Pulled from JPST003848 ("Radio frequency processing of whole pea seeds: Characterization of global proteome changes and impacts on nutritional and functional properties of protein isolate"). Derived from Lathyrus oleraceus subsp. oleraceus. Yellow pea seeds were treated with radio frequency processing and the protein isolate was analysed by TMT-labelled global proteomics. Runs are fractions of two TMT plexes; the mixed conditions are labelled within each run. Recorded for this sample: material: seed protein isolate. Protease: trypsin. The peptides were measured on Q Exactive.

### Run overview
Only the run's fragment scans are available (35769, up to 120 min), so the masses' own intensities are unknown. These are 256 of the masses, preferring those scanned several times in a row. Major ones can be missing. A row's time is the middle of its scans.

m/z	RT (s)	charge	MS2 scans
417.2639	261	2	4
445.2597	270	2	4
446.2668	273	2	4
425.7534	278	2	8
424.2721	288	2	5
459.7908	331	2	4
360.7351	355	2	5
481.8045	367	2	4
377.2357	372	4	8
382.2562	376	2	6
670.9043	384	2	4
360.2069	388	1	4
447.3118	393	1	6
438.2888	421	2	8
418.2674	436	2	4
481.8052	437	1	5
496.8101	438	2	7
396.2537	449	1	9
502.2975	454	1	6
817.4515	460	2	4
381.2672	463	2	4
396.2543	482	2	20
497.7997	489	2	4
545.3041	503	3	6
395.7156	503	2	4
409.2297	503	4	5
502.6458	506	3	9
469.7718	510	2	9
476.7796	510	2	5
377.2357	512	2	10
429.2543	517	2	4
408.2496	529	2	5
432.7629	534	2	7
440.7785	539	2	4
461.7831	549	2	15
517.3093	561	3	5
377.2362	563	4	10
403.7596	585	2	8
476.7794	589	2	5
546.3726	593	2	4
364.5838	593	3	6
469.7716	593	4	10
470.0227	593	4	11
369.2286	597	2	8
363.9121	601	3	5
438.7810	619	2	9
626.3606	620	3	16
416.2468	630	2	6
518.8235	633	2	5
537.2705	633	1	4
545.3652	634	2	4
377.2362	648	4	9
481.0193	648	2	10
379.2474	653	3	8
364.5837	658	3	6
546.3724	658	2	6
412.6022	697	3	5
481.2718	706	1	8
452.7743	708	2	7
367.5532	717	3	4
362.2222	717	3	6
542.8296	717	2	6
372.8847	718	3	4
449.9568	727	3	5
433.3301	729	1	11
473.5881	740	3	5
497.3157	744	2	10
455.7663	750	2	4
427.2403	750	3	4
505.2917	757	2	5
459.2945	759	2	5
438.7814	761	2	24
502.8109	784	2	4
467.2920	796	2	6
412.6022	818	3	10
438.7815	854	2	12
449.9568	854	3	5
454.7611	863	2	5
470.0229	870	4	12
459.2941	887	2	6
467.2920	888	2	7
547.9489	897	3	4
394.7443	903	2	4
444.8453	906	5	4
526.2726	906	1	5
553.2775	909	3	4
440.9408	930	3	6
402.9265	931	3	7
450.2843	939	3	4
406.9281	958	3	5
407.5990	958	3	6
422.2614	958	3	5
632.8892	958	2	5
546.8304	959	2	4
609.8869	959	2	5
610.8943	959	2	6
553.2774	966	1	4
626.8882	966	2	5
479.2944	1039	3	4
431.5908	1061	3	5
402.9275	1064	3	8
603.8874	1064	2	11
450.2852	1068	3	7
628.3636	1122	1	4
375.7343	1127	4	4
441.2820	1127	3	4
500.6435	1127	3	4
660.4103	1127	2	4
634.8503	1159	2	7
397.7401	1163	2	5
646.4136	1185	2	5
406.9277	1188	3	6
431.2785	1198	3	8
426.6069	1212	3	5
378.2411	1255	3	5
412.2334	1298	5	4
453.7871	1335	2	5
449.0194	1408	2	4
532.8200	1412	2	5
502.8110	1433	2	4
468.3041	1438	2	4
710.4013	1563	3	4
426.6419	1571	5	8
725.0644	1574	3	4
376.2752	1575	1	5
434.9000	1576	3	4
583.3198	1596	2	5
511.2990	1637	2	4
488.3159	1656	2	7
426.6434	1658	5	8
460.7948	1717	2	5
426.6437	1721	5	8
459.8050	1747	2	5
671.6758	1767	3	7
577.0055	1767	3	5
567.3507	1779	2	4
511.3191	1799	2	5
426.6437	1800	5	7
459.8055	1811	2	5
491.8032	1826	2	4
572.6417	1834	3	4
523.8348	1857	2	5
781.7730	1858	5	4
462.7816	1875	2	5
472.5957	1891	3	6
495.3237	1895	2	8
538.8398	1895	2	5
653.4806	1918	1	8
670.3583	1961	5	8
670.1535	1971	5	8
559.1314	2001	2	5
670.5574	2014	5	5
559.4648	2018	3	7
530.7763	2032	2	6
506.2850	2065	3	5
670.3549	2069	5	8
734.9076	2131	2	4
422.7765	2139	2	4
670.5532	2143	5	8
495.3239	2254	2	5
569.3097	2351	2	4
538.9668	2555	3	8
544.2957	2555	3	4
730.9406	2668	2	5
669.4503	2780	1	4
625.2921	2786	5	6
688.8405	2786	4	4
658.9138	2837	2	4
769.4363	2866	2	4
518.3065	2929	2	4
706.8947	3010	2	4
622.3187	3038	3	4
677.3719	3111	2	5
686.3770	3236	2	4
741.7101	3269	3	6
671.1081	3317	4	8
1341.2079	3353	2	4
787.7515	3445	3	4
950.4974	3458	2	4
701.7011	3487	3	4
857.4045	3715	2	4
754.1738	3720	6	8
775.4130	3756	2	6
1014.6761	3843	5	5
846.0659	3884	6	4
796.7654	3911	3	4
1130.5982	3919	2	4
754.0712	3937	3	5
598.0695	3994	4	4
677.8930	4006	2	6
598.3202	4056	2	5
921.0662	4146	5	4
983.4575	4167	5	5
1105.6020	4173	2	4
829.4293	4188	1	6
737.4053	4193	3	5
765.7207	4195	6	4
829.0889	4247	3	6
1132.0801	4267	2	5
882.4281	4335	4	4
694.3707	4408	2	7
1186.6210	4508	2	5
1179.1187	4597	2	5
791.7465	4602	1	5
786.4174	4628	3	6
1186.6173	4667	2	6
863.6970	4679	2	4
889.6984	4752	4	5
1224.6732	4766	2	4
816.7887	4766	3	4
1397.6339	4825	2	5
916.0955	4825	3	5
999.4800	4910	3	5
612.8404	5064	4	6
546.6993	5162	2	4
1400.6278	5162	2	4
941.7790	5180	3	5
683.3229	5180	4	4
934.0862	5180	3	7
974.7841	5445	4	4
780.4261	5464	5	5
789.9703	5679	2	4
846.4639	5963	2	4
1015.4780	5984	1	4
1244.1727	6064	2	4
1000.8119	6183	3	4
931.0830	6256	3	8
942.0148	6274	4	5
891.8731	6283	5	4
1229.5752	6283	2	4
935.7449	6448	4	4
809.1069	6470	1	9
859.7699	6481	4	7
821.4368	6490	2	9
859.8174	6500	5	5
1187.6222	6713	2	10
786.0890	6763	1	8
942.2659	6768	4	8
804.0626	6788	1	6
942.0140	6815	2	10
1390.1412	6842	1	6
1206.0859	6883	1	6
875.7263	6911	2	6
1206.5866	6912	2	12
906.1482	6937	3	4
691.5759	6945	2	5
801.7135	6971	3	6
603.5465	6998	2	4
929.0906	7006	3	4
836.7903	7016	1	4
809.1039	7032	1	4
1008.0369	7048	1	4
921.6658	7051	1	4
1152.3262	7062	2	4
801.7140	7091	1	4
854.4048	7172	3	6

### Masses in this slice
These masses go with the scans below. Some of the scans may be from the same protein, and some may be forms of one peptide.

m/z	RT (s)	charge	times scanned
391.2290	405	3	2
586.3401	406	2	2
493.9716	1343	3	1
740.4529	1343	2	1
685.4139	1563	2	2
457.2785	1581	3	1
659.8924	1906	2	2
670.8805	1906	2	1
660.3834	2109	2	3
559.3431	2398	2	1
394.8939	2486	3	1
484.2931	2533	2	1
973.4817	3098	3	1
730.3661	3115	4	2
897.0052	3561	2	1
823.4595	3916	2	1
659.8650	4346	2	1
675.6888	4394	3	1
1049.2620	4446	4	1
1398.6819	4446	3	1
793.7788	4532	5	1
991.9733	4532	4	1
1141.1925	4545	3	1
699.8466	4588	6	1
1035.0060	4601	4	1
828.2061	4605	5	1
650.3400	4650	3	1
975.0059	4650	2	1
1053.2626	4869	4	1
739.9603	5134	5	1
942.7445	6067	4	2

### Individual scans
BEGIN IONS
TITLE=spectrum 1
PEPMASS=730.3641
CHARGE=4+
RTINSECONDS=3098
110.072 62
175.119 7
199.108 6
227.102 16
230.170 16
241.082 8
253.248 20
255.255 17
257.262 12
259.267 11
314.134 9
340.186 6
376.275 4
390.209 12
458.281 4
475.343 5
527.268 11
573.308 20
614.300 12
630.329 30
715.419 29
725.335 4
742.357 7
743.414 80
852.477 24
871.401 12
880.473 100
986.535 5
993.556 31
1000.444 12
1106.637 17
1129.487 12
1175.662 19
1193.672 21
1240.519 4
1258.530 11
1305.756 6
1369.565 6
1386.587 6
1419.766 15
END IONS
Call: [TMT6plex]-VEDGLHIISPELQEEEEQSHSQR
Confidence: very high, 99%
Protein: Cupin type-1 domain-containing protein (KIW84_063801, A0A9D4W9W0)
Interpreted peaks: imm(H) (110.072); y1 (175.119); int PE-28 (199.108); int PE (227.102); whole tag (230.170); int SPE (314.134); int PEL (340.186); y3 (390.209); b2 (458.281); y4 (527.268); b3 (573.308); y5 (614.300); b4 (630.329); a5 (715.419); y6-17 (725.335); y6 (742.357); b5 (743.414); a6 (852.477); y7 (871.401); b6 (880.473); b7 (993.556); y8 (1000.444); b8 (1106.637); y9 (1129.487); b9-18 (1175.662); b9 (1193.672); y10-18 (1240.519); y10 (1258.530); y11-17 (1369.565); y11 (1386.587); b11 (1419.766)

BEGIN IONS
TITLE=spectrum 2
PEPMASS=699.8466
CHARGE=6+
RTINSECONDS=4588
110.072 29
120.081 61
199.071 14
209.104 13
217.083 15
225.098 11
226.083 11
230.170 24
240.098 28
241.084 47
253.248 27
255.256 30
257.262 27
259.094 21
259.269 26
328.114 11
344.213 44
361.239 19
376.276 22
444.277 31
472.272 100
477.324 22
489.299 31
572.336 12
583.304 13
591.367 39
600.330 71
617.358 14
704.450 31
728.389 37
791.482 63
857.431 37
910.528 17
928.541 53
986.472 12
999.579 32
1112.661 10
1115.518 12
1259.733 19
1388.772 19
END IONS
Call: [TMT6plex]-GGQQQEEESEEQNEGNSVLSGFNVEFLAHSLNTK[TMT6plex]
Confidence: very high, 99%
Protein: Cupin type-1 domain-containing protein (KIW84_063801, A0A9D4W9W0)
Interpreted peaks: imm(H) (110.072); imm(F) (120.081); int ES-18 (199.071); int AH (209.104); int ES (217.083); int HS (225.098); whole tag (230.170); int EE-18 (241.084); int EE (259.094); b2 (344.213); y1 (376.276); a3 (444.277); b3 (472.272); y2 (477.324); a4 (572.336); b4-17 (583.304); y3 (591.367); b4 (600.330); y4 (704.450); b5 (728.389); y5 (791.482); b6 (857.431); y6-18 (910.528); y6 (928.541); b7 (986.472); y7 (999.579); y8 (1112.661); b8 (1115.518); y9 (1259.733); y10 (1388.772)

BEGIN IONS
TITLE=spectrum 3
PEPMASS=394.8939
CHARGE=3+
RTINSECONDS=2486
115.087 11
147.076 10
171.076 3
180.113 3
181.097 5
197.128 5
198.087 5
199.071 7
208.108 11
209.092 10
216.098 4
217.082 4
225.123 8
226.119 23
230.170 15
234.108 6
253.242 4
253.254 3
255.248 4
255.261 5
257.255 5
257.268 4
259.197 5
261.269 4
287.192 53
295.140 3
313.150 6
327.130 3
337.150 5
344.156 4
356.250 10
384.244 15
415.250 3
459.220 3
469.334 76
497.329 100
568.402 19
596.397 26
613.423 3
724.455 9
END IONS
Call: [TMT6plex]-GPLVQPQSQ
Confidence: very high, 99%
Protein: Cupin type-1 domain-containing protein (KIW84_063801, A0A9D4W9W0)
Interpreted peaks: y1 (147.076); y2-18 (216.098); y2-17 (217.082); int QP (226.119); whole tag (230.170); y2 (234.108); a1 (259.197); b1 (287.192); int PQS-18 (295.140); int PQS (313.150); y3-18 (344.156); a2 (356.250); b2 (384.244); y4 (459.220); a3 (469.334); b3 (497.329); a4 (568.402); b4 (596.397); b5 (724.455)

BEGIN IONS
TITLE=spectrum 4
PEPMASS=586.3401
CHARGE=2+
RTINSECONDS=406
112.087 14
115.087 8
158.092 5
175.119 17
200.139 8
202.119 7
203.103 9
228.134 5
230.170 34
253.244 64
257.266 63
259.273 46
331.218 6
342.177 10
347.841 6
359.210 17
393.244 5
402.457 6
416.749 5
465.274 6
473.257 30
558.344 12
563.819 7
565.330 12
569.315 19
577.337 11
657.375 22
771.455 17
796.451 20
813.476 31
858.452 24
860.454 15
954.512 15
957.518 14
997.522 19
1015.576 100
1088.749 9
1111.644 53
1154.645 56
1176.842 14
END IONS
Call: [TMT6plex]-ENIARPSR
Confidence: very high, 98%
Protein: Cupin type-1 domain-containing protein (KIW84_063801, A0A9D4W9W0)
Interpreted peaks: imm(R-17) (112.087); y1-17 (158.092); y1 (175.119); whole tag (230.170); a1 (331.218); y3-17 (342.177); b1 (359.210); b2 (473.257); a3 (558.344); b3-17 (569.315); precursor-18^2 (577.337); b4 (657.375); b5-17 (796.451); b5 (813.476)

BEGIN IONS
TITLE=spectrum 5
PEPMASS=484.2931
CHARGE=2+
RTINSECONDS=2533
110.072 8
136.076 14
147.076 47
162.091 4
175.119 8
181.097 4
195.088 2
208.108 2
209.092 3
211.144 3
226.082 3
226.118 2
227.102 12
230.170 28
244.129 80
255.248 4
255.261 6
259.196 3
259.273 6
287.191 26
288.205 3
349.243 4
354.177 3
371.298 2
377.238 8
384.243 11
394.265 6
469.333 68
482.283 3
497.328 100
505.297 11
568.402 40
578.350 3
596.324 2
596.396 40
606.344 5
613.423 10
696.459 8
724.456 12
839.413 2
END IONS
Compared with scan 3, the neutral mass is about 215.09 Da lighter. Shared peaks include scan 3's b1, b2, b3, b4, b5 and y1. Shifted by that mass: that scan's y4 to 244.129 (y2 here).
Call: [TMT6plex]-GPLVQPQ
Confidence: very high, 99%
Protein: Cupin type-1 domain-containing protein (KIW84_063801, A0A9D4W9W0)
Interpreted peaks: y1 (147.076); int PL (211.144); y2-18 (226.118); y2-17 (227.102); whole tag (230.170); y2 (244.129); a1 (259.196); b1 (287.191); y3-18 (354.177); b2 (384.243); a3 (469.333); b3 (497.328); a4 (568.402); b4 (596.396); a5 (696.459); b5 (724.456)

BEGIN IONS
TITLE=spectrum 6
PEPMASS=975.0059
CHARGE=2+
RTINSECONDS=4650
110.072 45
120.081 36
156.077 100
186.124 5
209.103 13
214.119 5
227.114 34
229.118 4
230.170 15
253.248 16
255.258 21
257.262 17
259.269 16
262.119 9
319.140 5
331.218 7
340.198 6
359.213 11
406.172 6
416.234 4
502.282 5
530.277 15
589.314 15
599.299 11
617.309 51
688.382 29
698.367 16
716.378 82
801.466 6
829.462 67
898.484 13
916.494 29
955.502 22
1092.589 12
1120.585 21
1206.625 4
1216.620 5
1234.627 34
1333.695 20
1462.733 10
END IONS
Call: [TMT6plex]-EGNSVLSGFNVEFLAH
Confidence: very high, 99%
Protein: Cupin type-1 domain-containing protein (KIW84_063801, A0A9D4W9W0)
Interpreted peaks: imm(H) (110.072); imm(F) (120.081); y1 (156.077); int NV-28 (186.124); y2-18 (209.103); int NV (214.119); y2 (227.114); int VE (229.118); whole tag (230.170); int FN (262.119); int GFN (319.140); a1 (331.218); y3 (340.198); b1 (359.213); int SGFN (406.172); b2 (416.234); a3 (502.282); b3 (530.277); a4 (589.314); b4-18 (599.299); b4 (617.309); a5 (688.382); b5-18 (698.367); b5 (716.378); a6 (801.466); b6 (829.462); b7-18 (898.484); b7 (916.494); b8-18 (955.502); a9 (1092.589); b9 (1120.585); a10 (1206.625); b10-18 (1216.620); b10 (1234.627); b11 (1333.695); b12 (1462.733)

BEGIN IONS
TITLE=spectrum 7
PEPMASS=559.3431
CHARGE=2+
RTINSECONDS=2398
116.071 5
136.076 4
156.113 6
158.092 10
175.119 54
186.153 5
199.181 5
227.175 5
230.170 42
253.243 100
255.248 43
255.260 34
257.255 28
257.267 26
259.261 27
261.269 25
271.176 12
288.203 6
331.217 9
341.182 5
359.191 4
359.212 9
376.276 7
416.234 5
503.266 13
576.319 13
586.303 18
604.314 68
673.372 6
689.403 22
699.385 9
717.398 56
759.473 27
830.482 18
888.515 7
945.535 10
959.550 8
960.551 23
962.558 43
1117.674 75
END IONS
Call: [TMT6plex]-EGSTIILR
Confidence: very high, 99%
Protein: Single-stranded DNA binding protein Ssb-like OB fold domain-containing protein (KIW84_043703, A0A9D4XED1)
Interpreted peaks: y1-17 (158.092); y1 (175.119); whole tag (230.170); y2-17 (271.176); y2 (288.203); a1 (331.217); int GSTI (359.191); b1 (359.212); b2 (416.234); b3 (503.266); a4 (576.319); b4-18 (586.303); b4 (604.314); a5 (689.403); b5-18 (699.385); b5 (717.398); y7 (759.473); b6 (830.482); precursor (1117.674)

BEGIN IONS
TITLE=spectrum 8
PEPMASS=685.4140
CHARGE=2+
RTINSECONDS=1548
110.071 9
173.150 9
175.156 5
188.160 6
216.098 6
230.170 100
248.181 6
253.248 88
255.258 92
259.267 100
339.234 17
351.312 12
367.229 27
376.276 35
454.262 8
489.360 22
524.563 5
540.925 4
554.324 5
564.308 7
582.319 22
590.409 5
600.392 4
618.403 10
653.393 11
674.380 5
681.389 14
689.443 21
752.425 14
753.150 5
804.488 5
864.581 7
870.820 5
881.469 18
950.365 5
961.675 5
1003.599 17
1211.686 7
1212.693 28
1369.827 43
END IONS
Call: [TMT6plex]-HSQVAQ[Deamidated]IK[TMT6plex]
Confidence: very high, 99%
Protein: Cupin type-1 domain-containing protein (KIW84_063801, A0A9D4W9W0)
Interpreted peaks: imm(H) (110.071); whole tag (230.170); a1 (339.234); b1 (367.229); y1 (376.276); b2 (454.262); y2 (489.360); a3 (554.324); b3-18 (564.308); b3 (582.319); y3-18 (600.392); y3 (618.403); a4 (653.393); b4 (681.389); y4 (689.443); b5 (752.425); b6 (881.469); y7 (1003.599); precursor (1369.827)

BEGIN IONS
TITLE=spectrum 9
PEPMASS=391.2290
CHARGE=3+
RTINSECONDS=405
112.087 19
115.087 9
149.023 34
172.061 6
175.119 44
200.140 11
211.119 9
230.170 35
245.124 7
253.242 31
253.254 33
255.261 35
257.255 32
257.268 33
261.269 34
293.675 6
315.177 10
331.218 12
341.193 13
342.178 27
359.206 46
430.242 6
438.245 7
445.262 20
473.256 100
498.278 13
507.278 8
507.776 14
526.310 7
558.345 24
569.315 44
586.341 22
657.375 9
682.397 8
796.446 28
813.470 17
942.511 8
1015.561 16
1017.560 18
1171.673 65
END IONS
The same neutral mass as scan 4, at another charge and at about the same time. Recurring here: scan 4's b2, b4, b5 and y1.
Call: [TMT6plex]-ENIARPSR
Confidence: very high, 99%
Protein: Cupin type-1 domain-containing protein (KIW84_063801, A0A9D4W9W0)
Interpreted peaks: imm(R-17) (112.087); y1 (175.119); whole tag (230.170); y2-17 (245.124); y5^2 (293.675); a1 (331.218); y3-18 (341.193); y3-17 (342.178); a2 (445.262); b2 (473.256); y4-17 (498.278); a3 (558.345); b3-17 (569.315); b3 (586.341); b4 (657.375); y6-17 (682.397); b5-17 (796.446); b5 (813.470); precursor (1171.673)

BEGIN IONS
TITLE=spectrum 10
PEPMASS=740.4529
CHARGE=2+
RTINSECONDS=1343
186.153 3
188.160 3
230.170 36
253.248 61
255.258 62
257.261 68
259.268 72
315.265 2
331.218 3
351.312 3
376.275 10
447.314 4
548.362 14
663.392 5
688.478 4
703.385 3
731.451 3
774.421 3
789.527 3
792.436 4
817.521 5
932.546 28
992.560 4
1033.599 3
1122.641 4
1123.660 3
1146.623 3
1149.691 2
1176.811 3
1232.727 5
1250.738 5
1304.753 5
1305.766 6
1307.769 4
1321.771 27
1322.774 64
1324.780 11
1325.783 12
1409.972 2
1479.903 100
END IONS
Call: [TMT6plex]-TK[TMT6plex]EDTAK[TMT6plex]
Confidence: high, 90%
Protein: Cupin type-1 domain-containing protein (KIW84_063801, A0A9D4W9W0)
Interpreted peaks: whole tag (230.170); b1 (331.218); y1 (376.275); y2 (447.314); y3 (548.362); y4 (663.392); b2 (688.478); precursor-18^2 (731.451); y5-18 (774.421); a3 (789.527); y5 (792.436); b3 (817.521); b4 (932.546); b5 (1033.599); y6 (1149.691); precursor (1479.903)

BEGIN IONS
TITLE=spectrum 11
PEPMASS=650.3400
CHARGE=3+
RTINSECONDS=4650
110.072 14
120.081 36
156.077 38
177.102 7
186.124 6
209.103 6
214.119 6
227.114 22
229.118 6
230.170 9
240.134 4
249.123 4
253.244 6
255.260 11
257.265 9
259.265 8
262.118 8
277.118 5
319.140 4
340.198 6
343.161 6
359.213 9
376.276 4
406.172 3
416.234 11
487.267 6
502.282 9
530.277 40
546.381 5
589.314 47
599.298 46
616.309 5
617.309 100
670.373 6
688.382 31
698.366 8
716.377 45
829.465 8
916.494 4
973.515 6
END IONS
Same neutral mass as scan 6, in a different charge state and at about the same time. Shared peaks include scan 6's b3, b4, b5, b6, b7, y1, y2 and y3.
Call: [TMT6plex]-EGNSVLSGFNVEFLAH
Confidence: very high, 99%
Protein: Cupin type-1 domain-containing protein (KIW84_063801, A0A9D4W9W0)
Interpreted peaks: imm(H) (110.072); imm(F) (120.081); y1 (156.077); int NV-28 (186.124); y2-18 (209.103); int NV (214.119); y2 (227.114); int VE (229.118); whole tag (230.170); int EF-28 (249.123); int FN (262.118); int EF (277.118); int GFN (319.140); y3 (340.198); int NVE (343.161); b1 (359.213); int SGFN (406.172); b2 (416.234); y4 (487.267); a3 (502.282); b3 (530.277); a4 (589.314); b4-18 (599.298); y5 (616.309); b4 (617.309); a5 (688.382); b5-18 (698.366); b5 (716.377); b6 (829.465); b7 (916.494); b8 (973.515)

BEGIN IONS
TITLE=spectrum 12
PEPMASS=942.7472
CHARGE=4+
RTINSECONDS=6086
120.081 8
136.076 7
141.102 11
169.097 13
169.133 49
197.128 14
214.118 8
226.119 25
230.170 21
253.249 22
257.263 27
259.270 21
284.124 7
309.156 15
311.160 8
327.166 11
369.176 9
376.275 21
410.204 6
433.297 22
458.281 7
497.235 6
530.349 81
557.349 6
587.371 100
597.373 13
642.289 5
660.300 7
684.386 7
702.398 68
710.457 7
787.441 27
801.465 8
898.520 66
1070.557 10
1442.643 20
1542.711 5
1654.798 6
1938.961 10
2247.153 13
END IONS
Call: [TMT6plex]-VEVTEPADFTVK[TMT6plex]EDNNLSLIEYELVN[Deamidated]VVE selected as M+1
Confidence: very low, 30%
Other contenders: [TMT6plex]-VEVTEPADFTVK[TMT6plex]EDNNLSLIEYELVNVVE selected as M+2 (very low, 15%); [TMT6plex]-VEVTEPADFTVK[TMT6plex]EDN[Deamidated]NLSLIEYELVNVVE selected as M+1 (very low, 5%); [TMT6plex]-VEVTEPADFTVK[TMT6plex]EDNN[Deamidated]LSLIEYELVNVVE selected as M+1 (very low, 5%)
Either deamidation, or the instrument picked a heavier isotope.
Protein: Single-stranded DNA binding protein Ssb-like OB fold domain-containing protein (KIW84_043703, A0A9D4XED1), if the peptide is right
Interpreted peaks, assuming the first: imm(F) (120.081); imm(Y) (136.076); whole tag (230.170); b2 (458.281); b3 (557.349); b5 (787.441); b8 (1070.557); b16 (2247.153)

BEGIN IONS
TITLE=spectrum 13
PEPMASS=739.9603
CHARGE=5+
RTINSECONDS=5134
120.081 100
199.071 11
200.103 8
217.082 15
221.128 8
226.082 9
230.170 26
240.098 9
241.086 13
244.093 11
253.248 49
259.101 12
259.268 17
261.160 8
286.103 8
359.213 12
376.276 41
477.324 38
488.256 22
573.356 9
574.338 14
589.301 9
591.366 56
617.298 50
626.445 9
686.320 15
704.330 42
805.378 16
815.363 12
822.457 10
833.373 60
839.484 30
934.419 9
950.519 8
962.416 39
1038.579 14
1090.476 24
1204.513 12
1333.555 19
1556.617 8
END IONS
Compared with scan 2, the neutral mass is about 498.27 Da lighter. Recurring here: that scan's y1, y2 and y3.
Call: [TMT6plex]-EEESEEQNEGNSVLSGFNVEFLAHSLNTK[TMT6plex]
Confidence: high, 90%
Protein: Cupin type-1 domain-containing protein (KIW84_063801, A0A9D4W9W0)
Interpreted peaks: imm(F) (120.081); int ES-18 (199.071); int ES (217.082); int NE-18 (226.082); whole tag (230.170); int NE (244.093); int FL (261.160); b1 (359.213); y1 (376.276); y2 (477.324); b2 (488.256); y3-18 (573.356); y3-17 (574.338); a3 (589.301); y3 (591.366); b3 (617.298); b4-18 (686.320); b4 (704.330); a5 (805.378); b5-18 (815.363); b5 (833.373); a6 (934.419); b6 (962.416); b7 (1090.476); b8 (1204.513); b9 (1333.555)

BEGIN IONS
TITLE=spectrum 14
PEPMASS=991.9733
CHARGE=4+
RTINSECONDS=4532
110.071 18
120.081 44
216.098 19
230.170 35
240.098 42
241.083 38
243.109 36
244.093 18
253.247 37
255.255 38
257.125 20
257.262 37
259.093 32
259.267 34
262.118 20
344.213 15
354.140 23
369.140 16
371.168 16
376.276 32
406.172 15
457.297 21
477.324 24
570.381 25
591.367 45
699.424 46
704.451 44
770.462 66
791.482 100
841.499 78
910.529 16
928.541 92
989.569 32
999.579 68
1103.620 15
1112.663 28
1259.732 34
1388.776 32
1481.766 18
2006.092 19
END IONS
Relative to scan 2, the neutral mass is about 229.17 Da lighter. The peaks in common include scan 2's y3, y4, y5, y6, y7, y8, y9 and y10. Moved by the same mass: that scan's b4 to 371.168.
Call: GGQQQEEESEEQNEGNSVLSGFNVEFLAHSLNTK[TMT6plex]
Confidence: high, 90%
Protein: Cupin type-1 domain-containing protein (KIW84_063801, A0A9D4W9W0)
Interpreted peaks: imm(H) (110.071); imm(F) (120.081); int NT (216.098); whole tag (230.170); int EE-18 (241.083); b3 (243.109); int NE (244.093); int QQ (257.125); int EE (259.093); int FN (262.118); y4-17^2 (344.213); b4-17 (354.140); b4 (371.168); y1 (376.276); int SGFN (406.172); y2 (477.324); y3 (591.367); y4 (704.451); y5 (791.482); y6-18 (910.529); y6 (928.541); y7 (999.579); y8 (1112.663); y9 (1259.732); y10 (1388.776); y16 (2006.092)

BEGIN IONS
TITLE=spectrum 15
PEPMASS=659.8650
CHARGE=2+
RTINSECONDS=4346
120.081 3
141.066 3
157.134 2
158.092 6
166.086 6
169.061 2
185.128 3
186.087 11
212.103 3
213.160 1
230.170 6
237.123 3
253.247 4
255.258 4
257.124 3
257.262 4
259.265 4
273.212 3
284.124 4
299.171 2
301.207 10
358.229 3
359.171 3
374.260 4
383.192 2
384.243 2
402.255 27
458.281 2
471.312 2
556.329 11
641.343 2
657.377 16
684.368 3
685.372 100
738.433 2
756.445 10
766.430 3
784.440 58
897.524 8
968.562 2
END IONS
Call: [TMT6plex]-ATPGEVLANAF
Confidence: very high, 99%
Protein: Cupin type-1 domain-containing protein (KIW84_063801, A0A9D4W9W0)
Interpreted peaks: imm(F) (120.081); int LA-28 (157.134); int AN-28 (158.092); y1 (166.086); int LA (185.128); int AN (186.087); int VL (213.160); whole tag (230.170); y2 (237.123); int ANA (257.124); a1 (273.212); int PGE (284.124); int LAN (299.171); b1 (301.207); a2 (374.260); int PGEV (383.192); b2-18 (384.243); b2 (402.255); a3 (471.312); b4 (556.329); a5 (657.377); b5 (685.372); a6 (756.445); b6-18 (766.430); b6 (784.440); b7 (897.524); b8 (968.562)

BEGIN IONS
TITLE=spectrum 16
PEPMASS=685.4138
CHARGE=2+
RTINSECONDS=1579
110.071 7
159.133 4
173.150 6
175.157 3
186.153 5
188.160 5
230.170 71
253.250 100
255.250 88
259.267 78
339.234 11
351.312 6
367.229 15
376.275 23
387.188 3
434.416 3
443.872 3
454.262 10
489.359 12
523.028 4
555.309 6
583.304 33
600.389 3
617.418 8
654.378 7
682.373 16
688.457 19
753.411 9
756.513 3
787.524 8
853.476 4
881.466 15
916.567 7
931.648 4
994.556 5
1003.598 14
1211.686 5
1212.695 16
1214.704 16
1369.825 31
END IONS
Same precursor as scan 8. A modification may sit on another residue here, which would move the fragments between the two sites. Recurring here: that scan's b1, b2, b6, y1, y2 and y7.
Call: [TMT6plex]-HSQ[Deamidated]VAQIK[TMT6plex]
Confidence: very high, 99%
Protein: Cupin type-1 domain-containing protein (KIW84_063801, A0A9D4W9W0)
Interpreted peaks: imm(H) (110.071); whole tag (230.170); a1 (339.234); b1 (367.229); y1 (376.275); int SQ[Deamidated]VA (387.188); b2 (454.262); y2 (489.359); a3 (555.309); b3 (583.304); y3-17 (600.389); y3 (617.418); a4 (654.378); b4 (682.373); y4 (688.457); b5 (753.411); y5 (787.524); a6 (853.476); b6 (881.466); y6 (916.567); b7 (994.556); y7 (1003.598); precursor (1369.825)

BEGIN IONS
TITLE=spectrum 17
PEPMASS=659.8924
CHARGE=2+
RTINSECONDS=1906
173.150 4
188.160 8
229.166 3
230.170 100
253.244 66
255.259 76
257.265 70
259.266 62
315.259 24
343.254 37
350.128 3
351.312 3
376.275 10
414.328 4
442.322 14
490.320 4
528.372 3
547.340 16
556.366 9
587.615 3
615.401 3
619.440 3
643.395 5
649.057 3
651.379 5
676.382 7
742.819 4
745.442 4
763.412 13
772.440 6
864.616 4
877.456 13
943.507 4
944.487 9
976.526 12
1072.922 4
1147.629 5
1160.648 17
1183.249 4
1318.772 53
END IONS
Call: [TMT6plex]-IVNSEGNK[TMT6plex]
Confidence: very high, 99%
Protein: Cupin type-1 domain-containing protein (KIW84_063801, A0A9D4W9W0)
Interpreted peaks: whole tag (230.170); a1 (315.259); b1 (343.254); y1 (376.275); a2 (414.328); b2 (442.322); y2 (490.320); a3 (528.372); y3 (547.340); b3 (556.366); a4 (615.401); b4 (643.395); precursor-17^2 (651.379); y4 (676.382); y5 (763.412); b5 (772.440); y6 (877.456); b7 (943.507); y7 (976.526); precursor (1318.772)

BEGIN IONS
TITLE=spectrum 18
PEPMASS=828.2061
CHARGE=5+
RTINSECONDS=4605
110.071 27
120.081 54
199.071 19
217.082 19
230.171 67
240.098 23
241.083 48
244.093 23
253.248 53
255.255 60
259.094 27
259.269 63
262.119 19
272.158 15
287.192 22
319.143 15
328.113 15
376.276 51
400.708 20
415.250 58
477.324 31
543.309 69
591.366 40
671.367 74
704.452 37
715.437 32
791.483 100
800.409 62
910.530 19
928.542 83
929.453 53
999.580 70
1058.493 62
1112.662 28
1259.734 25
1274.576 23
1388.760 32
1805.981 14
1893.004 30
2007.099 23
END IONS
Against scan 2, the neutral mass is about 57.04 Da lighter. Shared peaks include that scan's y2, y3, y4, y5, y6, y7, y8 and y9. Shifted by that mass: scan 2's b8 to 1058.493 (b7 here).
Call: [TMT6plex]-GQQQEEESEEQNEGNSVLSGFNVEFLAHSLNTK[TMT6plex]
Confidence: very high, 99%
Protein: Cupin type-1 domain-containing protein (KIW84_063801, A0A9D4W9W0)
Interpreted peaks: imm(H) (110.071); imm(F) (120.081); int ES-18 (199.071); int ES (217.082); whole tag (230.171); int EE-18 (241.083); int NE (244.093); int EE (259.094); int FN (262.119); b1 (287.192); y1 (376.276); b2 (415.250); y2 (477.324); b3 (543.309); y3 (591.366); b4 (671.367); y4 (704.452); y5 (791.483); b5 (800.409); y6-18 (910.530); y6 (928.542); b6 (929.453); y7 (999.580); b7 (1058.493); y8 (1112.662); y9 (1259.734); b9 (1274.576); y14 (1805.981); y15 (1893.004)

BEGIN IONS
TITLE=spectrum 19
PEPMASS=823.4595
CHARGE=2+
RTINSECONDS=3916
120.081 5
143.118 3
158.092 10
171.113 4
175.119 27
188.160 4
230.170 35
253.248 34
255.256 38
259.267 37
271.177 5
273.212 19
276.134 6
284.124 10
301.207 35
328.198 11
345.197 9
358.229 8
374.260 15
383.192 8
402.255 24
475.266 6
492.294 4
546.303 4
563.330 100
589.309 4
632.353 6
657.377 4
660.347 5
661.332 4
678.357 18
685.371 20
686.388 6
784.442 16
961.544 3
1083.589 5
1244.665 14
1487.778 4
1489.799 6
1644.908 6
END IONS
Relative to scan 15, the neutral mass is about 327.19 Da heavier. Recurring here: scan 15's b1, b2, b5 and b6.
Call: [TMT6plex]-ATPGEVLAN[Deamidated]AFGLR
Confidence: very high, 99%
Protein: Cupin type-1 domain-containing protein (KIW84_063801, A0A9D4W9W0)
Interpreted peaks: imm(F) (120.081); int GL-28 (143.118); y1-17 (158.092); int GL (171.113); y1 (175.119); whole tag (230.170); y2-17 (271.177); a1 (273.212); int AFG (276.134); int PGE (284.124); b1 (301.207); y3-17 (328.198); a2 (374.260); int PGEV (383.192); b2 (402.255); y4-17 (475.266); y4 (492.294); y5-17 (546.303); y5 (563.330); a5 (657.377); y6-17 (661.332); y6 (678.357); b5 (685.371); b6 (784.442); y9 (961.544); b9 (1083.589); y12 (1244.665)

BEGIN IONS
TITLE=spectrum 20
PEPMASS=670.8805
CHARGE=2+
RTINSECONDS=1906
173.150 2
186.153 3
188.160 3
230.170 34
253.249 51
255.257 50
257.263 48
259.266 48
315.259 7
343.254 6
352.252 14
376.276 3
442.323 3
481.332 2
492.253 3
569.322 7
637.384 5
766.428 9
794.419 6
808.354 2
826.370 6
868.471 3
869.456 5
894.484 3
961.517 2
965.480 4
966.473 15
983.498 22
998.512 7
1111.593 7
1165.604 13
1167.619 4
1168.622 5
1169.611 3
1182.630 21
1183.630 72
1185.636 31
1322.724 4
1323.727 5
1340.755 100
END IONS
Call: [TMT6plex]-IVNSEGNK[TMT6plex], carrying a sodium ion in place of a proton (+21.982 Da) at an undetermined site
Confidence: low, 40%
Protein: Cupin type-1 domain-containing protein (KIW84_063801, A0A9D4W9W0), if the peptide is right
Interpreted peaks: whole tag (230.170); a1 (315.259); b1 (343.254); y1 (376.276); b2 (442.323); a5 (766.428); b5 (794.419); b7 (965.480); y7 (998.512); precursor (1340.755)

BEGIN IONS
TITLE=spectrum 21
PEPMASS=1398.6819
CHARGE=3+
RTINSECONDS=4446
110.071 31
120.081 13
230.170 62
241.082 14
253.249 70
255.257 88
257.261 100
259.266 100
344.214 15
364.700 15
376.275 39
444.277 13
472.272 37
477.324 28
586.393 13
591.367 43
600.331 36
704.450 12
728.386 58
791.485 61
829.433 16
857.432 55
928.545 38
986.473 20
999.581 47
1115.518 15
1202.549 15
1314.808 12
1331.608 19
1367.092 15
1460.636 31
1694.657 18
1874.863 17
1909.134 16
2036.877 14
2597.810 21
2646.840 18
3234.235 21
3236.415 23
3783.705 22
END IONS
Same neutral mass as scan 2, at another charge, but 2 min earlier. Shared peaks include scan 2's b8, y1, y2, y3, y4, y5, y6 and y7.
Call: [TMT6plex]-GGQQQEEESEEQNEGNSVLSGFNVEFLAHSLNTK[TMT6plex]
Confidence: very high, 99%
Protein: Cupin type-1 domain-containing protein (KIW84_063801, A0A9D4W9W0)
Interpreted peaks: imm(H) (110.071); imm(F) (120.081); whole tag (230.170); b2 (344.214); y1 (376.275); a3 (444.277); b3 (472.272); y2 (477.324); y3 (591.367); b4 (600.331); y4 (704.450); b5 (728.386); y5 (791.485); a6 (829.433); b6 (857.432); y6 (928.545); b7 (986.473); y7 (999.581); b8 (1115.518); b9 (1202.549); b11 (1460.636)

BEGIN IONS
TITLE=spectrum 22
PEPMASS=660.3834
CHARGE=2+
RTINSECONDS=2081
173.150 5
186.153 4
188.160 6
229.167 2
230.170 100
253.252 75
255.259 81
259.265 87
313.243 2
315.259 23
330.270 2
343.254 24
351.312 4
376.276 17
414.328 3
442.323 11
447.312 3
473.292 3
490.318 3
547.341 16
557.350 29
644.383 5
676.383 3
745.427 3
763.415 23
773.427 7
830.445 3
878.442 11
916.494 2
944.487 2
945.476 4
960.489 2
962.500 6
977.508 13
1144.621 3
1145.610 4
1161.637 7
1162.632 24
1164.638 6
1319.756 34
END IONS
Compared with scan 17, the neutral mass is about 0.98 Da heavier. Shared peaks include that scan's b1, b2, y1, y2, y3, y4 and y5. Moved by the same mass: scan 17's b3 to 557.350, b4 to 644.383, b5 to 773.427, b7 to 944.487, y6 to 878.442.
Call: [TMT6plex]-IVN[Deamidated]SEGNK[TMT6plex]
Confidence: very high, 99%
Protein: Cupin type-1 domain-containing protein (KIW84_063801, A0A9D4W9W0)
Interpreted peaks: whole tag (230.170); a1 (315.259); b1 (343.254); y1 (376.276); a2 (414.328); b2 (442.323); y2-17 (473.292); y2 (490.318); y3 (547.341); b3 (557.350); b4 (644.383); y4 (676.383); a5 (745.427); y5 (763.415); b5 (773.427); b6 (830.445); y6 (878.442); a7 (916.494); b7 (944.487); y7-17 (960.489); y7 (977.508); precursor (1319.756)

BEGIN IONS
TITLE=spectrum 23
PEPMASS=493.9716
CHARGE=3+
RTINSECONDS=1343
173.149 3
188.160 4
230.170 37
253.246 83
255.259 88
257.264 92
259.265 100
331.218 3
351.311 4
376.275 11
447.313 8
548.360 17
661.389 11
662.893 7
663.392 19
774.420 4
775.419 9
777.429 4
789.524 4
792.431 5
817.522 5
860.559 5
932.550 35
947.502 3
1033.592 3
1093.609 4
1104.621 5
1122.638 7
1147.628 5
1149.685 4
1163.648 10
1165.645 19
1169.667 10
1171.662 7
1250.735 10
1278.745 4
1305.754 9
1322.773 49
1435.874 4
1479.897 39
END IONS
The same neutral mass as scan 10, in a different charge state and at about the same time. The peaks in common include that scan's b4, b5, y1, y2, y3, y4, y5 and y6.
Call: [TMT6plex]-TK[TMT6plex]EDTAK[TMT6plex]
Confidence: very high, 99%
Protein: Cupin type-1 domain-containing protein (KIW84_063801, A0A9D4W9W0)
Interpreted peaks: whole tag (230.170); b1 (331.218); y1 (376.275); y2 (447.313); y3 (548.360); y4 (663.392); y5-18 (774.420); a3 (789.524); y5 (792.431); b3 (817.522); b4 (932.550); b5 (1033.592); b6 (1104.621); y6 (1149.685); precursor (1479.897)

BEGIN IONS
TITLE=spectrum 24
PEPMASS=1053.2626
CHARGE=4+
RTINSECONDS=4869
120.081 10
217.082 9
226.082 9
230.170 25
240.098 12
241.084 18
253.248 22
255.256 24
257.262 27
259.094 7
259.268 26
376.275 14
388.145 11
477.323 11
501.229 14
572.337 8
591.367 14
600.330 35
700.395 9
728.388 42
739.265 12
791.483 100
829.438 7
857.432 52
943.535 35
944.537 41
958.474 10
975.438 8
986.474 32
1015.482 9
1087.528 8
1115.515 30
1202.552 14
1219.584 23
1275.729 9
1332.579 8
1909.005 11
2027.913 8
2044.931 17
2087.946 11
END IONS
Call: [TMT6plex]-GGQQQEEESEEQNEGNSVLSGFNVEFLAH[Oxidation]SLNTK[TMT6plex]
Confidence: low, 40%
Protein: Cupin type-1 domain-containing protein (KIW84_063801, A0A9D4W9W0), if the peptide is right
Interpreted peaks: imm(F) (120.081); int ES (217.082); whole tag (230.170); int EE-18 (241.084); int EE (259.094); y1 (376.275); int EGNS (388.145); y2 (477.323); a4 (572.337); y3 (591.367); b4 (600.330); a5 (700.395); b5 (728.388); y5 (791.483); a6 (829.438); b6 (857.432); y6 (944.537); a7 (958.474); b7 (986.474); a8 (1087.528); b8 (1115.515); b9 (1202.552); y9 (1275.729); y15 (1909.005)

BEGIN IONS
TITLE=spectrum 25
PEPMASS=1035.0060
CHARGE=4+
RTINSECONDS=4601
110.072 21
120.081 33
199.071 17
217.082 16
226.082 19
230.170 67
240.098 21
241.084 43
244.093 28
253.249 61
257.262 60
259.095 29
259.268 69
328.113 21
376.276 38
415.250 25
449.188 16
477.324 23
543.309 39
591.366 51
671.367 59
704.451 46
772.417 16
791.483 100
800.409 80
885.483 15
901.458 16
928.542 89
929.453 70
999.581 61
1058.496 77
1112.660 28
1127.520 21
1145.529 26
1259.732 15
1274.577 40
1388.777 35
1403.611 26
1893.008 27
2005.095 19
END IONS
Same neutral mass as scan 18, in a different charge state and at about the same time. The peaks in common include scan 18's y3, y4, y5, y6, y7, y8, y9 and y15.
Call: [TMT6plex]-GQQQEEESEEQNEGNSVLSGFNVEFLAHSLNTK[TMT6plex]
Confidence: very high, 99%
Protein: Cupin type-1 domain-containing protein (KIW84_063801, A0A9D4W9W0)
Interpreted peaks: imm(H) (110.072); imm(F) (120.081); int ES-18 (199.071); int ES (217.082); int NE-18 (226.082); whole tag (230.170); int NE (244.093); y1 (376.276); b2 (415.250); y2 (477.324); b3 (543.309); y3 (591.366); b4 (671.367); y4 (704.451); a5 (772.417); y5 (791.483); b5 (800.409); a6 (901.458); y6 (928.542); b6 (929.453); y7 (999.581); b7 (1058.496); y8 (1112.660); b8-18 (1127.520); b8 (1145.529); y9 (1259.732); b9 (1274.577); y10 (1388.777); b10 (1403.611); y15 (1893.008)

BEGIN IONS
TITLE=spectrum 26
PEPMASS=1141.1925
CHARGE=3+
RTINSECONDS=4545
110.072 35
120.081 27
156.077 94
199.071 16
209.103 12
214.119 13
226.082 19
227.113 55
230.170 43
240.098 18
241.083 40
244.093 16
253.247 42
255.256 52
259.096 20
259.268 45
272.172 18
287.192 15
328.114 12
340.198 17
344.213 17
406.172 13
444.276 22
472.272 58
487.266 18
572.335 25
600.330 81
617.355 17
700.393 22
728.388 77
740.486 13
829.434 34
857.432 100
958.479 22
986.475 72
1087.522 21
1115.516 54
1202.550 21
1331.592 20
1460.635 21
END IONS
Relative to scan 21, the neutral mass is about 772.47 Da lighter. Shared peaks include scan 21's b3, b4, b5, b6, b7, b8, b9 and b11. Shifted by that mass: scan 21's y6 to 156.077 (y1 here), y7 to 227.113 (y2 here).
Call: [TMT6plex]-GGQQQEEESEEQNEGNSVLSGFNVEFLAH
Confidence: very high, 99%
Protein: Cupin type-1 domain-containing protein (KIW84_063801, A0A9D4W9W0)
Interpreted peaks: imm(H) (110.072); imm(F) (120.081); y1 (156.077); y2-18 (209.103); int NV (214.119); int NE-18 (226.082); y2 (227.113); whole tag (230.170); int NE (244.093); b1 (287.192); y3 (340.198); b2 (344.213); int SGFN (406.172); a3 (444.276); b3 (472.272); y4 (487.266); a4 (572.335); b4 (600.330); a5 (700.393); b5 (728.388); a6 (829.434); b6 (857.432); y8-18 (958.479); b7 (986.475); a8 (1087.522); b8 (1115.516); b9 (1202.550); b10 (1331.592); b11 (1460.635)

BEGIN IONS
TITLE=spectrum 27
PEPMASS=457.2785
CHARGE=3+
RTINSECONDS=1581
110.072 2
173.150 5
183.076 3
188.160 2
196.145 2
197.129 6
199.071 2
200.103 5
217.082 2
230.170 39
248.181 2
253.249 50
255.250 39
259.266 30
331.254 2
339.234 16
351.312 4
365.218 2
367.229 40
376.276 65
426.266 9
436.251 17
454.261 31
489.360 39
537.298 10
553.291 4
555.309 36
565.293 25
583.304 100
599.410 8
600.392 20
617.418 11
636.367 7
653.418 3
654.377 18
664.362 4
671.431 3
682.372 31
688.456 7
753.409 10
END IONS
Same neutral mass as scan 8, in a different charge state. A modification may sit on another residue here, which would move the fragments between the two sites. Recurring here: that scan's b1, b2, y1 and y2.
Call: [TMT6plex]-HSQ[Deamidated]VAQIK[TMT6plex]
Confidence: very high, 99%
Protein: Cupin type-1 domain-containing protein (KIW84_063801, A0A9D4W9W0)
Interpreted peaks: imm(H) (110.072); int SQ[Deamidated]-18 (199.071); int AQ (200.103); int SQ[Deamidated] (217.082); whole tag (230.170); a1 (339.234); b1 (367.229); y1 (376.276); a2 (426.266); b2-18 (436.251); b2 (454.261); y2 (489.360); a3 (555.309); b3-18 (565.293); b3 (583.304); y3-18 (599.410); y3-17 (600.392); y3 (617.418); a4 (654.377); b4-18 (664.362); y4-17 (671.431); b4 (682.372); y4 (688.456); b5 (753.409)

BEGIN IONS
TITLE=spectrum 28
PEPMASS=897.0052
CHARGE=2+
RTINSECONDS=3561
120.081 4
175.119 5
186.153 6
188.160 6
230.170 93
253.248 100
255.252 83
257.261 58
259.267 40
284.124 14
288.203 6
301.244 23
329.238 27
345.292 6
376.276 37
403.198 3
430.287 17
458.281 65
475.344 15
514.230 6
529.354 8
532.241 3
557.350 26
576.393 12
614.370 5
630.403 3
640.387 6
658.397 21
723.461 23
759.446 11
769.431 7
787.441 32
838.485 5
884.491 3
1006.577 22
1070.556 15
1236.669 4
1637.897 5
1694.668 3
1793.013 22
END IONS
Call: [TMT6plex]-VEVTEPADFTVK[TMT6plex]
Confidence: very high, 99%
Protein: Single-stranded DNA binding protein Ssb-like OB fold domain-containing protein (KIW84_043703, A0A9D4XED1)
Interpreted peaks: imm(F) (120.081); whole tag (230.170); int PAD (284.124); a1 (301.244); b1 (329.238); y1 (376.276); a2 (430.287); b2 (458.281); y2 (475.344); a3 (529.354); int PADFT (532.241); b3 (557.350); y3 (576.393); a4 (630.403); b4-18 (640.387); b4 (658.397); y4 (723.461); a5 (759.446); b5-18 (769.431); b5 (787.441); y5 (838.485); b6 (884.491); y7 (1006.577); b8 (1070.556); y9 (1236.669); precursor (1793.013)

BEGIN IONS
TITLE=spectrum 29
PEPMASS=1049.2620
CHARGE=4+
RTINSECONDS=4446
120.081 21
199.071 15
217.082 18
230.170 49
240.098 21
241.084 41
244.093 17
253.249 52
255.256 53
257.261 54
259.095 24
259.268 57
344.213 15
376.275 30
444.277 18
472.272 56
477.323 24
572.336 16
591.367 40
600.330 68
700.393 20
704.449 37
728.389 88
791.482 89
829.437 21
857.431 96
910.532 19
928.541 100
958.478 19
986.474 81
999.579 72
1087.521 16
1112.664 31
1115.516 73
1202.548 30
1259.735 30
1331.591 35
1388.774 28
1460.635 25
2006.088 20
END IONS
Same neutral mass as scan 21, at another charge and at about the same time. Shared peaks include that scan's b11, y1, y2, y3, y4, y5, y6 and y7.
Call: [TMT6plex]-GGQQQEEESEEQNEGNSVLSGFNVEFLAHSLNTK[TMT6plex]
Confidence: very high, 99%
Protein: Cupin type-1 domain-containing protein (KIW84_063801, A0A9D4W9W0)
Interpreted peaks: imm(F) (120.081); int ES-18 (199.071); int ES (217.082); whole tag (230.170); int EE-18 (241.084); int NE (244.093); int EE (259.095); b2 (344.213); y1 (376.275); a3 (444.277); b3 (472.272); y2 (477.323); a4 (572.336); y3 (591.367); b4 (600.330); a5 (700.393); y4 (704.449); b5 (728.389); y5 (791.482); a6 (829.437); b6 (857.431); y6-18 (910.532); y6 (928.541); a7 (958.478); b7 (986.474); y7 (999.579); a8 (1087.521); y8 (1112.664); b8 (1115.516); b9 (1202.548); y9 (1259.735); b10 (1331.591); y10 (1388.774); b11 (1460.635); y16 (2006.088)

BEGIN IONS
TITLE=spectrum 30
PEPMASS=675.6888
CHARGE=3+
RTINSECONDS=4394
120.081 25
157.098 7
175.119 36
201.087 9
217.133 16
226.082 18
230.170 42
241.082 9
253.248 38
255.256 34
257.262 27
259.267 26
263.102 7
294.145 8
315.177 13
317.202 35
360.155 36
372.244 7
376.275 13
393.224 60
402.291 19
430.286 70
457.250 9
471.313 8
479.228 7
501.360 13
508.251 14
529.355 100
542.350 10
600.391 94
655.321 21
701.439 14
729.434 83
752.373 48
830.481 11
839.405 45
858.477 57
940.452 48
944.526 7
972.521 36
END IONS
Call: [TMT6plex]-SIVAEENLTSPFDFAR
Confidence: very high, 99%
Protein: Calcium-binding protein cml13 (KIW84_025253, A0A9D5B8R2)
Interpreted peaks: imm(F) (120.081); y1 (175.119); int AE (201.087); whole tag (230.170); int FD (263.102); b1 (317.202); int PFD (360.155); y3 (393.224); a2 (402.291); b2 (430.286); a3 (501.360); y4 (508.251); b3 (529.355); b4 (600.391); y5 (655.321); a5 (701.439); b5 (729.434); y6 (752.373); a6 (830.481); y7 (839.405); b6 (858.477); y8 (940.452); a7 (944.526); b7 (972.521)

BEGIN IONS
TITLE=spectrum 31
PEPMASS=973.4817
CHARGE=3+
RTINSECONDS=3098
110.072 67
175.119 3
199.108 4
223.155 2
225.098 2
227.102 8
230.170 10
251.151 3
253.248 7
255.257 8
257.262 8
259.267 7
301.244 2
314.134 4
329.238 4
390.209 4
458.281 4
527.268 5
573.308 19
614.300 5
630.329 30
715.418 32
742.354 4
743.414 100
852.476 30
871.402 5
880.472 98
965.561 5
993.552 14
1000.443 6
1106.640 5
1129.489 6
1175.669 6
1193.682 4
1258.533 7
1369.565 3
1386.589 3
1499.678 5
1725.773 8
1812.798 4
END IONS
The same neutral mass as scan 1, at another charge and at about the same time. Recurring here: scan 1's y4, y5, y6, y7, y8, y9, y10 and y11.
Call: [TMT6plex]-VEDGLHIISPELQEEEEQSHSQR
Confidence: very high, 99%
Protein: Cupin type-1 domain-containing protein (KIW84_063801, A0A9D4W9W0)
Interpreted peaks: imm(H) (110.072); y1 (175.119); int PE-28 (199.108); int LH-28 (223.155); int SH (225.098); int PE (227.102); whole tag (230.170); int LH (251.151); a1 (301.244); int SPE (314.134); b1 (329.238); y3 (390.209); b2 (458.281); y4 (527.268); b3 (573.308); y5 (614.300); b4 (630.329); a5 (715.418); y6 (742.354); b5 (743.414); a6 (852.476); y7 (871.402); b6 (880.472); a7 (965.561); b7 (993.552); y8 (1000.443); b8 (1106.640); y9 (1129.489); b9-18 (1175.669); b9 (1193.682); y10 (1258.533); y11-17 (1369.565); y11 (1386.589); y12 (1499.678); y14 (1725.773); y15 (1812.798)

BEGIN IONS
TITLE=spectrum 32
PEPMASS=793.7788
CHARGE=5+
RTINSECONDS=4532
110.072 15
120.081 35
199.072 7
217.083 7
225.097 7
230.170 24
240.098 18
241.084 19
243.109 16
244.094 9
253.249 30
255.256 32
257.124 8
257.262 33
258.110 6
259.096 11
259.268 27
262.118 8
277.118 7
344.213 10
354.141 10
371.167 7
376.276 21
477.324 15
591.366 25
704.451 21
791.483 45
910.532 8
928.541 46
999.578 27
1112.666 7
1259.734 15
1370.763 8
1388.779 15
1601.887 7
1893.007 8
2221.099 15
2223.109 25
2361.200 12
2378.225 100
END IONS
Same neutral mass as scan 14, at another charge and at about the same time. The peaks in common include that scan's y3, y4, y5, y6, y7, y8, y9 and y10.
Call: GGQQQEEESEEQNEGNSVLSGFNVEFLAHSLNTK[TMT6plex]
Confidence: high, 90%
Protein: Cupin type-1 domain-containing protein (KIW84_063801, A0A9D4W9W0)
Interpreted peaks: imm(H) (110.072); imm(F) (120.081); int ES-18 (199.072); int ES (217.083); b3-18 (225.097); whole tag (230.170); int QE-18 (240.098); b3 (243.109); int NE (244.094); int QQ (257.124); int QE (258.110); int FN (262.118); int EF (277.118); y4-17^2 (344.213); b4-17 (354.141); b4 (371.167); y1 (376.276); y2 (477.324); y3 (591.366); y4 (704.451); y5 (791.483); y6-18 (910.532); y6 (928.541); y7 (999.578); y8 (1112.666); y9 (1259.734); y10-18 (1370.763); y10 (1388.779); y12 (1601.887); y15 (1893.007)

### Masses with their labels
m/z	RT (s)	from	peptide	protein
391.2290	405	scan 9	[TMT6plex]-ENIARPSR	Cupin type-1 domain-containing protein (A0A9D4W9W0)
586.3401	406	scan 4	[TMT6plex]-ENIARPSR	Cupin type-1 domain-containing protein (A0A9D4W9W0)
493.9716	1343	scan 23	[TMT6plex]-TK[TMT6plex]EDTAK[TMT6plex]	Cupin type-1 domain-containing protein (A0A9D4W9W0)
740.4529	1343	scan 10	[TMT6plex]-TK[TMT6plex]EDTAK[TMT6plex]	Cupin type-1 domain-containing protein (A0A9D4W9W0)
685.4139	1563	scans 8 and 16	[TMT6plex]-HSQ[Deamidated]VAQIK[TMT6plex]	Cupin type-1 domain-containing protein (A0A9D4W9W0)
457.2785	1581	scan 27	[TMT6plex]-HSQ[Deamidated]VAQIK[TMT6plex]	Cupin type-1 domain-containing protein (A0A9D4W9W0)
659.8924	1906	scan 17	[TMT6plex]-IVNSEGNK[TMT6plex]	Cupin type-1 domain-containing protein (A0A9D4W9W0)
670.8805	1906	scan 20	[TMT6plex]-IVNSEGNK[TMT6plex] with a sodium ion in place of a proton (+21.982 Da) (unlocalised) (only a guess)	Cupin type-1 domain-containing protein (A0A9D4W9W0), if the peptide is right
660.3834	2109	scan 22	[TMT6plex]-IVN[Deamidated]SEGNK[TMT6plex]	Cupin type-1 domain-containing protein (A0A9D4W9W0)
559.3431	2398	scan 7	[TMT6plex]-EGSTIILR	Single-stranded DNA binding protein Ssb-like OB fold domain-containing protein (A0A9D4XED1)
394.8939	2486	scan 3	[TMT6plex]-GPLVQPQSQ	Cupin type-1 domain-containing protein (A0A9D4W9W0)
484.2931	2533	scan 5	[TMT6plex]-GPLVQPQ	Cupin type-1 domain-containing protein (A0A9D4W9W0)
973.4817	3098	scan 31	[TMT6plex]-VEDGLHIISPELQEEEEQSHSQR	Cupin type-1 domain-containing protein (A0A9D4W9W0)
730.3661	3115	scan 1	[TMT6plex]-VEDGLHIISPELQEEEEQSHSQR	Cupin type-1 domain-containing protein (A0A9D4W9W0)
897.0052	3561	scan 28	[TMT6plex]-VEVTEPADFTVK[TMT6plex]	Single-stranded DNA binding protein Ssb-like OB fold domain-containing protein (A0A9D4XED1)
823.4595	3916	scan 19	[TMT6plex]-ATPGEVLAN[Deamidated]AFGLR	Cupin type-1 domain-containing protein (A0A9D4W9W0)
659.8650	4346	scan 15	[TMT6plex]-ATPGEVLANAF	Cupin type-1 domain-containing protein (A0A9D4W9W0)
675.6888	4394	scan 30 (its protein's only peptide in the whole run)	[TMT6plex]-SIVAEENLTSPFDFAR	Calcium-binding protein cml13 (A0A9D5B8R2) (rests on one peptide)
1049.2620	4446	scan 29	[TMT6plex]-GGQQQEEESEEQNEGNSVLSGFNVEFLAHSLNTK[TMT6plex]	Cupin type-1 domain-containing protein (A0A9D4W9W0)
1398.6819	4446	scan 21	[TMT6plex]-GGQQQEEESEEQNEGNSVLSGFNVEFLAHSLNTK[TMT6plex]	Cupin type-1 domain-containing protein (A0A9D4W9W0)
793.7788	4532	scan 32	GGQQQEEESEEQNEGNSVLSGFNVEFLAHSLNTK[TMT6plex]	Cupin type-1 domain-containing protein (A0A9D4W9W0)
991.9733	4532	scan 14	GGQQQEEESEEQNEGNSVLSGFNVEFLAHSLNTK[TMT6plex]	Cupin type-1 domain-containing protein (A0A9D4W9W0)
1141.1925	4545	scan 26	[TMT6plex]-GGQQQEEESEEQNEGNSVLSGFNVEFLAH	Cupin type-1 domain-containing protein (A0A9D4W9W0)
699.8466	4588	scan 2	[TMT6plex]-GGQQQEEESEEQNEGNSVLSGFNVEFLAHSLNTK[TMT6plex]	Cupin type-1 domain-containing protein (A0A9D4W9W0)
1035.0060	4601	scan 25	[TMT6plex]-GQQQEEESEEQNEGNSVLSGFNVEFLAHSLNTK[TMT6plex]	Cupin type-1 domain-containing protein (A0A9D4W9W0)
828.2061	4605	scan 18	[TMT6plex]-GQQQEEESEEQNEGNSVLSGFNVEFLAHSLNTK[TMT6plex]	Cupin type-1 domain-containing protein (A0A9D4W9W0)
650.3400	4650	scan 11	[TMT6plex]-EGNSVLSGFNVEFLAH	Cupin type-1 domain-containing protein (A0A9D4W9W0)
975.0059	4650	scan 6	[TMT6plex]-EGNSVLSGFNVEFLAH	Cupin type-1 domain-containing protein (A0A9D4W9W0)
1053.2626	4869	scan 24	[TMT6plex]-GGQQQEEESEEQNEGNSVLSGFNVEFLAH[Oxidation]SLNTK[TMT6plex] (only a guess)	Cupin type-1 domain-containing protein (A0A9D4W9W0), if the peptide is right
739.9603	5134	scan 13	[TMT6plex]-EEESEEQNEGNSVLSGFNVEFLAHSLNTK[TMT6plex]	Cupin type-1 domain-containing protein (A0A9D4W9W0)
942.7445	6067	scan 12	[TMT6plex]-VEVTEPADFTVK[TMT6plex]EDNNLSLIEYELVN[Deamidated]VVE selected as M+1 (only a guess)	Single-stranded DNA binding protein Ssb-like OB fold domain-containing protein (A0A9D4XED1), if the peptide is right

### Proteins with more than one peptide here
- Scans 1, 2, 3, 4, 5, 6, 8, 9, 10, 11, 13, 14, 15, 16, 17, 18, 19, 21, 22, 23, 25, 26, 27, 29, 31 and 32: 14 peptides of Cupin type-1 domain-containing protein (KIW84_063801, A0A9D4W9W0). These scans cover residues 215-253, 268-290, 402-409, 472-479, 531-552 and 558-566 of its 566 residues. Scans 20 and 24 may belong here too.
- Scans 7 and 28: 2 peptides of Single-stranded DNA binding protein Ssb-like OB fold domain-containing protein (KIW84_043703, A0A9D4XED1). These scans cover residues 80-87 and 108-119 of its 136 residues. Scan 12 may belong here too.